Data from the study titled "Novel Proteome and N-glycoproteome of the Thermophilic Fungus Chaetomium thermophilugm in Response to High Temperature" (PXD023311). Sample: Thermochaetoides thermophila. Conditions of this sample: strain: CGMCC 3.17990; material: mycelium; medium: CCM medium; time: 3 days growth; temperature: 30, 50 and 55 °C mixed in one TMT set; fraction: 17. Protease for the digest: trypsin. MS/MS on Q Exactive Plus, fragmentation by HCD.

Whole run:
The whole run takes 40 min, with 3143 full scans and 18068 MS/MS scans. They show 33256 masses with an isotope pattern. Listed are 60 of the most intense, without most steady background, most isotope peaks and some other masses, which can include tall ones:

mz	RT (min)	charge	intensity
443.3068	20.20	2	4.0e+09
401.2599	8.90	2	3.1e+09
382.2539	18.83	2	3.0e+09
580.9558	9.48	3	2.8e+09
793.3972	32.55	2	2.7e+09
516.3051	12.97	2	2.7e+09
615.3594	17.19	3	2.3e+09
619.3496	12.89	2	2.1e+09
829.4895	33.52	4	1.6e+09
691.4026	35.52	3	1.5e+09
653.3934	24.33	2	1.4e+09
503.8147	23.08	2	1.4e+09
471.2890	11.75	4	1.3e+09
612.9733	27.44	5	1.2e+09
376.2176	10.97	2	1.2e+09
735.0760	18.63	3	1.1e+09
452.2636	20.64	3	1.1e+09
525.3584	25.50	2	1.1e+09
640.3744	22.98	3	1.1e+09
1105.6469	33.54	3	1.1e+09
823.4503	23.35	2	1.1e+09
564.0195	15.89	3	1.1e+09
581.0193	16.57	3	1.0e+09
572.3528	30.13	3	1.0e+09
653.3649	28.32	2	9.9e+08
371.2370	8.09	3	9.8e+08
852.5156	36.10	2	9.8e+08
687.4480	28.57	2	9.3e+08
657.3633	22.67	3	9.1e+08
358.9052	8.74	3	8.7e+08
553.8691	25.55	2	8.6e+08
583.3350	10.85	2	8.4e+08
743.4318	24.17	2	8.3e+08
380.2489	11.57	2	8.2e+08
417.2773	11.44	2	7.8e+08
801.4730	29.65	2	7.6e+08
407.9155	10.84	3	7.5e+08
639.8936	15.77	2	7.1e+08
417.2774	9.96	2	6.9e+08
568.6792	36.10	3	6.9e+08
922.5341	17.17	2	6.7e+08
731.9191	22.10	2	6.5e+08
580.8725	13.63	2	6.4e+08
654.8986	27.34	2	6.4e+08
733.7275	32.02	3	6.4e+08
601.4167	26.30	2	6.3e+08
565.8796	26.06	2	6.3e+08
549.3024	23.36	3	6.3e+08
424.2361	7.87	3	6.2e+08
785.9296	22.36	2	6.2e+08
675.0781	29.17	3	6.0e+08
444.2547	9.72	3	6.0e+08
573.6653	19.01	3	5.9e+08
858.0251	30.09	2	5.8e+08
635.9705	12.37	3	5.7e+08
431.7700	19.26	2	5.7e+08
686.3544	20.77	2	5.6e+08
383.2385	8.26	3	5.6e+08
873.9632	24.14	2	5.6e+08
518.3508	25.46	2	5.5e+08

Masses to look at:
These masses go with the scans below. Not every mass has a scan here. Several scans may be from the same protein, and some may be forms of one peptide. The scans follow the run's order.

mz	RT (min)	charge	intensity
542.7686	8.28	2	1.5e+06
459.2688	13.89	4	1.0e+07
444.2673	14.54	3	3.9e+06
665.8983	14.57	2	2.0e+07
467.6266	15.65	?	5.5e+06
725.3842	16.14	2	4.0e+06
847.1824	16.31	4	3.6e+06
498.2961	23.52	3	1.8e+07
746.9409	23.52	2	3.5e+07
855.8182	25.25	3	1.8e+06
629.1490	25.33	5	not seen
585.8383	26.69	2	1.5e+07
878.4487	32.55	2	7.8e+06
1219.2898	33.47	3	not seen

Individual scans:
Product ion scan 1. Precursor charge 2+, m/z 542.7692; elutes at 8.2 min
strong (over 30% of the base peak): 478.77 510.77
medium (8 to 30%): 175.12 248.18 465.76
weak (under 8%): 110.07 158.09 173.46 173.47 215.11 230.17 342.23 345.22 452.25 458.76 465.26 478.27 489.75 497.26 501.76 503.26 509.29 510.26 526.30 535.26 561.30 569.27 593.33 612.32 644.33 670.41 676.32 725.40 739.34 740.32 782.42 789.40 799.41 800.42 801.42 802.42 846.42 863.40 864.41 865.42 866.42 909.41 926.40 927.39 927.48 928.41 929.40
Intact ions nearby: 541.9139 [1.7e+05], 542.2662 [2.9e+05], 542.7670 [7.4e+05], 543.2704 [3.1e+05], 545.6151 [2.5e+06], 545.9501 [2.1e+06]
Peptide call: (tmt)-M(ox)M(ox)SELGR
Match probability: 0.90
Source protein: N-acetyltransferase-like protein (CTHT_0036120, G0S7A1, Chaetomium thermophilum)
Peak annotations:
mz,ion
175.12,y1
345.22,y3
561.30,y5
740.32,b4
158.09,y1-NH3
215.11,y2-NH3
644.33,y6-CH4SO
676.32,b4-CH4SO
789.40,b5-CH4SO
846.42,b6-CH4SO
510.77,prec-CH4SO++
230.17,tag ion

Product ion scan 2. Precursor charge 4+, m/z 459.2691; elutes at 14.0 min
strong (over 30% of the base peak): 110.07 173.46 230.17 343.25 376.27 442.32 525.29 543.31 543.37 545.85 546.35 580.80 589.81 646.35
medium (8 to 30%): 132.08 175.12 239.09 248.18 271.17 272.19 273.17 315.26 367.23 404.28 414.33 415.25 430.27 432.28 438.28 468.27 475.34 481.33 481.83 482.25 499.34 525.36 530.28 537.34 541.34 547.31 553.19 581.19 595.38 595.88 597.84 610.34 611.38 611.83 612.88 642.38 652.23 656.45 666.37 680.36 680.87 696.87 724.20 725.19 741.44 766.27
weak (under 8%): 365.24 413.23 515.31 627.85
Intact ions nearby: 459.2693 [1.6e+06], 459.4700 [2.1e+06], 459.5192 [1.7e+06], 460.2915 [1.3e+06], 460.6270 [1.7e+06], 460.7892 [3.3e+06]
Peptide call: (tmt)-IVTLENH(cam)EHVK(tmt)
Match probability: 0.70
Source protein: Inhibitor I9 domain-containing protein (CTHT_0030080, G0S3P0, Chaetomium thermophilum), if the peptide is right
Peak annotations:
mz,ion
376.27,y1
475.34,y2
741.44,y4
525.29,y6++
589.81,y7++
646.35,y8++
696.87,y9++
343.25,b1
442.32,b2
543.37,b3
656.45,b4
547.31,b7++
611.83,b8++
680.36,b9++
595.38,y3-NH3
580.80,y7-H2O++
525.36,b3-H2O
315.26,a1
414.33,a2
110.07,H immonium
230.17,tag ion
680.87,b9++ M+1

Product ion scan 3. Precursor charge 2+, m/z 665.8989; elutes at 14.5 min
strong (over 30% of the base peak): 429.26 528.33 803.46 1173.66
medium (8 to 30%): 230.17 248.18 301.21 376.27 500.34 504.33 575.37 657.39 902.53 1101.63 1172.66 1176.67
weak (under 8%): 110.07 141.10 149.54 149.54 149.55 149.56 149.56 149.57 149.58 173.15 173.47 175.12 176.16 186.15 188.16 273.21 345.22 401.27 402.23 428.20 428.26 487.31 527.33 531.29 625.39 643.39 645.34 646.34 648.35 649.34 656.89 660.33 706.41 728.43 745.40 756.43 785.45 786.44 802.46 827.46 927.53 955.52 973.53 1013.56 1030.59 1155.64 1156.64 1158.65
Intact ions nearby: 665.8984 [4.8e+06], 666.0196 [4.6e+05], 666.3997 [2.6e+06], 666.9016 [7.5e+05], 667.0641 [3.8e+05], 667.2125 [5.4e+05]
Peptide call: (tmt)-AQVPMAQK(tmt)
Match probability: 0.99
Source protein: Putative transcription elongation factor (CTHT_0060860, G0SF55, Chaetomium thermophilum)
Peak annotations:
mz,ion
376.27,y1
504.33,y2
575.37,y3
706.41,y4
803.46,y5
402.23,y5++
902.53,y6
1030.59,y7
301.21,b1
429.26,b2
528.33,b3
625.39,b4
756.43,b5
827.46,b6
955.52,b7
487.31,y2-NH3
786.44,y5-NH3
1013.56,y7-NH3
273.21,a1
401.27,a2
500.34,a3
728.43,a5
927.53,a7
656.89,prec-H2O++
657.39,prec-NH3++
428.20,internal PMAQ
230.17,tag ion

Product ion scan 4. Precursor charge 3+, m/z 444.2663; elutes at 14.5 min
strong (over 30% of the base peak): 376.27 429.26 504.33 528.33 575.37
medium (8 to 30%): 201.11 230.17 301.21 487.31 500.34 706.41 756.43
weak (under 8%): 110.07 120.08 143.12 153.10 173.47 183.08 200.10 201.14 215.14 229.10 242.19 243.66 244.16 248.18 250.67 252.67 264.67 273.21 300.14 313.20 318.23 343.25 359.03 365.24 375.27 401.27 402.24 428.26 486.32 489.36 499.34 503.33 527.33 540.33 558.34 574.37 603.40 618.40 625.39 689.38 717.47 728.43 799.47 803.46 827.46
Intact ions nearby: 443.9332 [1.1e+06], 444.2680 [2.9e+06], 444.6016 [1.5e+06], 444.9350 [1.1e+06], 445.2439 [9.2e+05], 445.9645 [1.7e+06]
Same neutral mass as scan 3, in a different charge state and at about the same time. The peaks in common include that scan's b5, b6, y1, y2, y3, y4, y5 and y5++.
Peptide call: (tmt)-AQVPMAQK(tmt)
Match probability: 0.99
Source protein: Putative transcription elongation factor (CTHT_0060860, G0SF55, Chaetomium thermophilum)
Peak annotations:
mz,ion
376.27,y1
504.33,y2
252.67,y2++
575.37,y3
706.41,y4
803.46,y5
402.24,y5++
301.21,b1
429.26,b2
528.33,b3
625.39,b4
756.43,b5
827.46,b6
486.32,y2-H2O
487.31,y2-NH3
244.16,y2-NH3++
558.34,y3-NH3
689.38,y4-NH3
273.21,a1
401.27,a2
500.34,a3
728.43,a5
799.47,a6
200.10,internal AQ
201.11,internal PM-CO
229.10,internal PM
300.14,internal PMA
230.17,tag ion

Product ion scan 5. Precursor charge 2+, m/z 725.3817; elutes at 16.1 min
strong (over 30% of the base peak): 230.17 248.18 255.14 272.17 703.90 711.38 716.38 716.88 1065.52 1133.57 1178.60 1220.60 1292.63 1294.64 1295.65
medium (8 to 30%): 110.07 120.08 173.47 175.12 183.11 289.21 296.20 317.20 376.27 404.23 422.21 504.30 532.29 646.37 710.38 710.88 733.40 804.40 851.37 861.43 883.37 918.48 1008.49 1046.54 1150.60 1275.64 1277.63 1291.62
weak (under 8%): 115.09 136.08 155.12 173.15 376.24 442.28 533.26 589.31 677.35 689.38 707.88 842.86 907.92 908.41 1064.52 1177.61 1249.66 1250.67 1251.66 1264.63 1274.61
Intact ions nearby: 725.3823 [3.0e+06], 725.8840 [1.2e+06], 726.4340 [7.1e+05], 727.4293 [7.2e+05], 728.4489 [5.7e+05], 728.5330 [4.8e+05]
Peptide call: (tmt)-SSQGQSGFGIPR
Match probability: 0.99
Source protein: SANT SWI3, ADA2, N-coR and TFIIIB'' DNA-binding domain-containing protein (CTHT_0012090, G0S124, Chaetomium thermophilum)
Peak annotations:
mz,ion
175.12,y1
272.17,y2
442.28,y4
646.37,y6
733.40,y7
918.48,y9
1046.54,y10
1133.57,y11
317.20,b1
404.23,b2
532.29,b3
589.31,b4
804.40,b6
861.43,b7
1008.49,b8
1065.52,b9
1178.60,b10
255.14,y2-NH3
289.21,a1
376.24,a2
504.30,a3
1150.60,a10
716.38,prec-H2O++
120.08,F immonium
230.17,tag ion

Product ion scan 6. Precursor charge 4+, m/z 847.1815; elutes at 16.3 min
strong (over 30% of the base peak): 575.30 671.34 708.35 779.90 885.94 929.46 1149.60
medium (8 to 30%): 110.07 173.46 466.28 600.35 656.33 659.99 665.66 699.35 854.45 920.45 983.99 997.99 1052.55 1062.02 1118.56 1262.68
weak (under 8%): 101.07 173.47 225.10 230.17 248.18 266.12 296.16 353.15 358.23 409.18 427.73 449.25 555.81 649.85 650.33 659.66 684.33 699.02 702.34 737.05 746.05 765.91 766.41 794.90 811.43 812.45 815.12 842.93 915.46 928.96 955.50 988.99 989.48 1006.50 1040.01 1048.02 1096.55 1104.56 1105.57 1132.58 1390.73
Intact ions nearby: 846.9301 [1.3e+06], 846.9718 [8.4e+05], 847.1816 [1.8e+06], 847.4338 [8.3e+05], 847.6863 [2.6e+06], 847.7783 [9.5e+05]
Peptide call: (tmt)-QLEQRPESTPYPDSHQLPPTPYQPPPR isolated at M+1
Match probability: 0.99
Source protein: SANT SWI3, ADA2, N-coR and TFIIIB'' DNA-binding domain-containing protein (CTHT_0012090, G0S124, Chaetomium thermophilum)
Peak annotations:
mz,ion
466.28,y4
854.45,y7
427.73,y7++
955.50,y8
1052.55,y9
1149.60,y10
575.30,y10++
1262.68,y11
1390.73,y12
358.23,b1
600.35,b3
555.81,b7++
649.85,b9++
779.90,b11++
885.94,b13++
929.46,b14++
997.99,b15++
665.66,b15+++
1062.02,b16++
708.35,b16+++
1118.56,b17++
746.05,b17+++
449.25,y4-NH3
1132.58,y10-NH3
920.45,b14-H2O++
988.99,b15-H2O++
989.48,b15-NH3++
225.10,internal SH
266.12,internal HQ
296.16,internal PPT
353.15,internal SHQ
684.33,internal PPTPYQ
101.07,Q immonium
110.07,H immonium
230.17,tag ion

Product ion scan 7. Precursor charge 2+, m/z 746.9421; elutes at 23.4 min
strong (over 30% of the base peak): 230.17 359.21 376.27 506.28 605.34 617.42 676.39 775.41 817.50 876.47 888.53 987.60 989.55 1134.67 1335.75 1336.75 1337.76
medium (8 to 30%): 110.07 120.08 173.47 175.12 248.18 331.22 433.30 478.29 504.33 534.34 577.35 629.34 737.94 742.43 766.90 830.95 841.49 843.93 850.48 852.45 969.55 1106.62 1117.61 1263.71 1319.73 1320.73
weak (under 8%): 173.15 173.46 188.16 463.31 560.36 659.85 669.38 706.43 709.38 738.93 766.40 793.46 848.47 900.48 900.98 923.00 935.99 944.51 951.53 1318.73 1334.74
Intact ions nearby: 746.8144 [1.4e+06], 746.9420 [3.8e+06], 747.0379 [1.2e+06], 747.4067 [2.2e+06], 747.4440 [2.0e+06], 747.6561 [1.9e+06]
Peptide call: (tmt)-EFVAAELQK(tmt)
Match probability: 0.99
Source protein: Clustered mitochondria protein homolog (CLU1, G0S6Y4, Chaetomium thermophilum)
Peak annotations:
mz,ion
376.27,y1
504.33,y2
617.42,y3
817.50,y5
888.53,y6
987.60,y7
1134.67,y8
359.21,b1
506.28,b2
605.34,b3
676.39,b4
876.47,b6
989.55,b7
1117.61,b8
331.22,a1
478.29,a2
577.35,a3
848.47,a6
737.94,prec-H2O++
120.08,F immonium
230.17,tag ion

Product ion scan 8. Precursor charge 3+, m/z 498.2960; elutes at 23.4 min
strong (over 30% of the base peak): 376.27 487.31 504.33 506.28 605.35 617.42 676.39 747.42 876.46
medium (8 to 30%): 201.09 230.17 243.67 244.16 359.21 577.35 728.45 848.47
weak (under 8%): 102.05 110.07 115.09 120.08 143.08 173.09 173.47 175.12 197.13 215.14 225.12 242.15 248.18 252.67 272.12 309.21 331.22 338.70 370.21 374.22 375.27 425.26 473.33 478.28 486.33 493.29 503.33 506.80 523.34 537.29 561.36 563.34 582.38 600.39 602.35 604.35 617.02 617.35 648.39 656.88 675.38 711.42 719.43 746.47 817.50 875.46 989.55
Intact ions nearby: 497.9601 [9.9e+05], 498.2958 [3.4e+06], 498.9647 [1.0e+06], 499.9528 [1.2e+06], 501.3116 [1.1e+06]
Same neutral mass as scan 7, in a different charge state and at about the same time. Shared peaks include scan 7's b3, b4, b6, b7, y1, y2, y3 and y5.
Peptide call: (tmt)-EFVAAELQK(tmt)
Match probability: 0.99
Source protein: Clustered mitochondria protein homolog (CLU1, G0S6Y4, Chaetomium thermophilum)
Peak annotations:
mz,ion
376.27,y1
504.33,y2
252.67,y2++
617.42,y3
309.21,y3++
817.50,y5
359.21,b1
506.28,b2
605.35,b3
676.39,b4
747.42,b5
876.46,b6
989.55,b7
486.33,y2-H2O
487.31,y2-NH3
244.16,y2-NH3++
600.39,y3-NH3
728.45,y4-H2O
331.22,a1
478.28,a2
577.35,a3
648.39,a4
719.43,a5
848.47,a6
115.09,internal AA-CO
143.08,internal AA
173.09,internal AE-CO
201.09,internal AE
242.15,internal LQ
272.12,internal AAE
102.05,E immonium
120.08,F immonium
230.17,tag ion

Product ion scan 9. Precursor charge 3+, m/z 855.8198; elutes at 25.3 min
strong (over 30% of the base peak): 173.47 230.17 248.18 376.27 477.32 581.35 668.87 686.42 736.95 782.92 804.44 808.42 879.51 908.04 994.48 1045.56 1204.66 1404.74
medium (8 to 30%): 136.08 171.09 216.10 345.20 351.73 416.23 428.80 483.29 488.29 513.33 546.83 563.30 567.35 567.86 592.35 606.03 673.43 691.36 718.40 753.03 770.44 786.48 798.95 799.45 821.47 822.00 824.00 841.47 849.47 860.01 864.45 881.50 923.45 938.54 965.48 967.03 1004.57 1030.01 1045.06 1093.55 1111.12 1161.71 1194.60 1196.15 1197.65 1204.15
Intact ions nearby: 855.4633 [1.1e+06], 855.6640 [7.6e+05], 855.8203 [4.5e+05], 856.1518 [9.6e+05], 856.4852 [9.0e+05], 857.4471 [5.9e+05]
Peptide call: (tmt)-DAFQLK(tmt)PLTVADSEDTK(tmt)
Match probability: 0.99
Source protein: SANT SWI3, ADA2, N-coR and TFIIIB'' DNA-binding domain-containing protein (CTHT_0012090, G0S124, Chaetomium thermophilum)
Peak annotations:
mz,ion
376.27,y1
477.32,y2
592.35,y3
808.42,y5
923.45,y6
994.48,y7
1093.55,y8
1194.60,y9
1404.74,y11
881.50,y12++
1111.12,y16++
345.20,b1
416.23,b2
563.30,b3
691.36,b4
804.44,b5
1161.71,b6
581.35,b6++
686.42,b8++
736.95,b9++
786.48,b10++
822.00,b11++
879.51,b12++
1045.06,b15++
230.17,tag ion
1045.56,b15++ M+1

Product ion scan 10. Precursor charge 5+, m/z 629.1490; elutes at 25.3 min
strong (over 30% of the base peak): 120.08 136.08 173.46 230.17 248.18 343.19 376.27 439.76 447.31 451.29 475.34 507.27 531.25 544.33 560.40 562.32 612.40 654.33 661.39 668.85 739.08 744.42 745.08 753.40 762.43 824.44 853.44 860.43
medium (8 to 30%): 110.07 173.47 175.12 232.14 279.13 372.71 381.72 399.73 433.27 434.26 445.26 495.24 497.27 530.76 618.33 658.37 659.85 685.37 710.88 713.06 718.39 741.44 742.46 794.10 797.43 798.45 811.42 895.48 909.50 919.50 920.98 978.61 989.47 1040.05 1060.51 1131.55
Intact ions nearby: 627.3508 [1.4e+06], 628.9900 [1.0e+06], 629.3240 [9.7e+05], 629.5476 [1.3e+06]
Peptide call: (tmt)-GFQVTFPDDK(tmt)IVTLEN(deam)HEHVK(tmt)
Match probability: 0.98
Source protein: Inhibitor I9 domain-containing protein (CTHT_0030080, G0S3P0, Chaetomium thermophilum)
Peak annotations:
mz,ion
376.27,y1
475.34,y2
612.40,y3
741.44,y4
439.76,y5++
497.27,y6++
618.33,y8++
668.85,y9++
718.39,y10++
745.08,y15+++
794.10,y16+++
434.26,b2
562.32,b3
661.39,b4
762.43,b5
909.50,b6
797.43,b10++
659.85,y9-H2O++
744.42,b5-H2O
685.37,internal PDDK(tmt)
798.45,internal PDDK(tmt)I
110.07,H immonium
120.08,F immonium
230.17,tag ion

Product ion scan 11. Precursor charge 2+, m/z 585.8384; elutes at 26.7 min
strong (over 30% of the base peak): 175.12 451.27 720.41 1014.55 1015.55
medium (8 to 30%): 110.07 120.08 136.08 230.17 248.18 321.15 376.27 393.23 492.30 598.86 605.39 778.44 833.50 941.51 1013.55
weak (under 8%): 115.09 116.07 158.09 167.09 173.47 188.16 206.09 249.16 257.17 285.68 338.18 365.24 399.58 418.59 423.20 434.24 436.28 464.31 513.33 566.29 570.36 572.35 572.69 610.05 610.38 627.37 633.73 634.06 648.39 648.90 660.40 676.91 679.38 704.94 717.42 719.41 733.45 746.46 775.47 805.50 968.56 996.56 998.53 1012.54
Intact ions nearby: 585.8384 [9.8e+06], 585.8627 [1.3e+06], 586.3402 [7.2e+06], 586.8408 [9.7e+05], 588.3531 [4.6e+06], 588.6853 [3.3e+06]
Peptide call: (tmt)-YVLDLYR
Match probability: 0.99
Source protein: Clustered mitochondria protein homolog (CLU1, G0S6Y4, Chaetomium thermophilum)
Peak annotations:
mz,ion
175.12,y1
338.18,y2
451.27,y3
566.29,y4
679.38,y5
778.44,y6
393.23,b1
492.30,b2
605.39,b3
720.41,b4
833.50,b5
996.56,b6
158.09,y1-NH3
321.15,y2-NH3
434.24,y3-NH3
365.24,a1
464.31,a2
805.50,a5
968.56,a6
136.08,Y immonium
230.17,tag ion

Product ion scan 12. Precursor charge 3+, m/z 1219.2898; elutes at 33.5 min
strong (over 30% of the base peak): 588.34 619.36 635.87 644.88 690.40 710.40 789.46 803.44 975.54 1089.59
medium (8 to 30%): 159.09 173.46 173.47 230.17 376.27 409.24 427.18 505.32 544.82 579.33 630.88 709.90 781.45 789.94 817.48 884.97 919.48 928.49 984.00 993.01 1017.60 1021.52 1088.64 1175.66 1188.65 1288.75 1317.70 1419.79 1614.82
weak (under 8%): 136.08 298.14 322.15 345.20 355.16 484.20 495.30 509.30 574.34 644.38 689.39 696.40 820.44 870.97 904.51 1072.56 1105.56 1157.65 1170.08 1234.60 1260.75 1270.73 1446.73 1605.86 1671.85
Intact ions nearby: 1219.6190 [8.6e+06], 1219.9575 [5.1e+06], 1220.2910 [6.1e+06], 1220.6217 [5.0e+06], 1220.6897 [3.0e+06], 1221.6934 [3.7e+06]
Peptide call: (tmt)-DK(tmt)DSIASLMWYSEGPAEEVNWVANEK(tmt)
Match probability: 0.99
Source protein: N-acetyltransferase-like protein (CTHT_0036120, G0S7A1, Chaetomium thermophilum)
Peak annotations:
mz,ion
376.27,y1
505.32,y2
619.36,y3
690.40,y4
789.46,y5
975.54,y6
1089.59,y7
1188.65,y8
1317.70,y9
1446.73,y10
1614.82,y12
1671.85,y13
345.20,b1
817.48,b3
409.24,b3++
904.51,b4
1017.60,b5
509.30,b5++
1088.64,b6
544.82,b6++
1175.66,b7
588.34,b7++
1288.75,b8
644.88,b8++
1419.79,b9
710.40,b9++
1605.86,b10
803.44,b10++
884.97,b11++
928.49,b12++
993.01,b13++
1021.52,b14++
1105.56,b16++
1170.08,b17++
1234.60,b18++
1072.56,y7-NH3
1157.65,b7-H2O
579.33,b7-H2O++
1270.73,b8-H2O
635.87,b8-H2O++
919.48,b12-H2O++
984.00,b13-H2O++
1260.75,a8
298.14,internal PAE
355.16,internal EGPA
427.18,internal PAEE
136.08,Y immonium
159.09,W immonium
230.17,tag ion

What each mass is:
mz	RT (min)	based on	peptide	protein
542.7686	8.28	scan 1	(tmt)-M(ox)M(ox)SELGR	N-acetyltransferase-like protein (G0S7A1)
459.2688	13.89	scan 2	(tmt)-IVTLENH(cam)EHVK(tmt) (uncertain)	Inhibitor I9 domain-containing protein (G0S3P0), if the peptide is right
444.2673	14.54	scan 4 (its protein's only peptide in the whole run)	(tmt)-AQVPMAQK(tmt)	Putative transcription elongation factor (G0SF55) (rests on one peptide)
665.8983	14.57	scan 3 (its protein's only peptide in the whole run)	(tmt)-AQVPMAQK(tmt)	Putative transcription elongation factor (G0SF55) (rests on one peptide)
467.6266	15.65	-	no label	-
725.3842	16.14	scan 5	(tmt)-SSQGQSGFGIPR	SANT SWI3, ADA2, N-coR and TFIIIB'' DNA-binding domain-containing protein (G0S124)
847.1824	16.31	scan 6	(tmt)-QLEQRPESTPYPDSHQLPPTPYQPPPR isolated at M+1	SANT SWI3, ADA2, N-coR and TFIIIB'' DNA-binding domain-containing protein (G0S124)
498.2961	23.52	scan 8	(tmt)-EFVAAELQK(tmt)	CLU1
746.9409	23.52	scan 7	(tmt)-EFVAAELQK(tmt)	CLU1
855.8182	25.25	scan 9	(tmt)-DAFQLK(tmt)PLTVADSEDTK(tmt)	SANT SWI3, ADA2, N-coR and TFIIIB'' DNA-binding domain-containing protein (G0S124)
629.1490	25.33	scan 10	(tmt)-GFQVTFPDDK(tmt)IVTLEN(deam)HEHVK(tmt)	Inhibitor I9 domain-containing protein (G0S3P0)
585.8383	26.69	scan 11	(tmt)-YVLDLYR	CLU1
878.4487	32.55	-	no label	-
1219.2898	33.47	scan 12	(tmt)-DK(tmt)DSIASLMWYSEGPAEEVNWVANEK(tmt)	N-acetyltransferase-like protein (G0S7A1)

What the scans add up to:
- Scans 1 and 12: 2 peptides of N-acetyltransferase-like protein (CTHT_0036120, G0S7A1, Chaetomium thermophilum). These scans cover residues 156-162 and 377-402 of its 406 residues.
- Scans 5, 6 and 9: 3 peptides of SANT SWI3, ADA2, N-coR and TFIIIB'' DNA-binding domain-containing protein (CTHT_0012090, G0S124, Chaetomium thermophilum). These scans cover residues 102-113, 371-387 and 500-526 of its 831 residues.
- Scans 7, 8 and 11: 2 peptides of Clustered mitochondria protein homolog (CLU1, G0S6Y4, Chaetomium thermophilum). These scans cover residues 546-552 and 593-601 of its 1276 residues.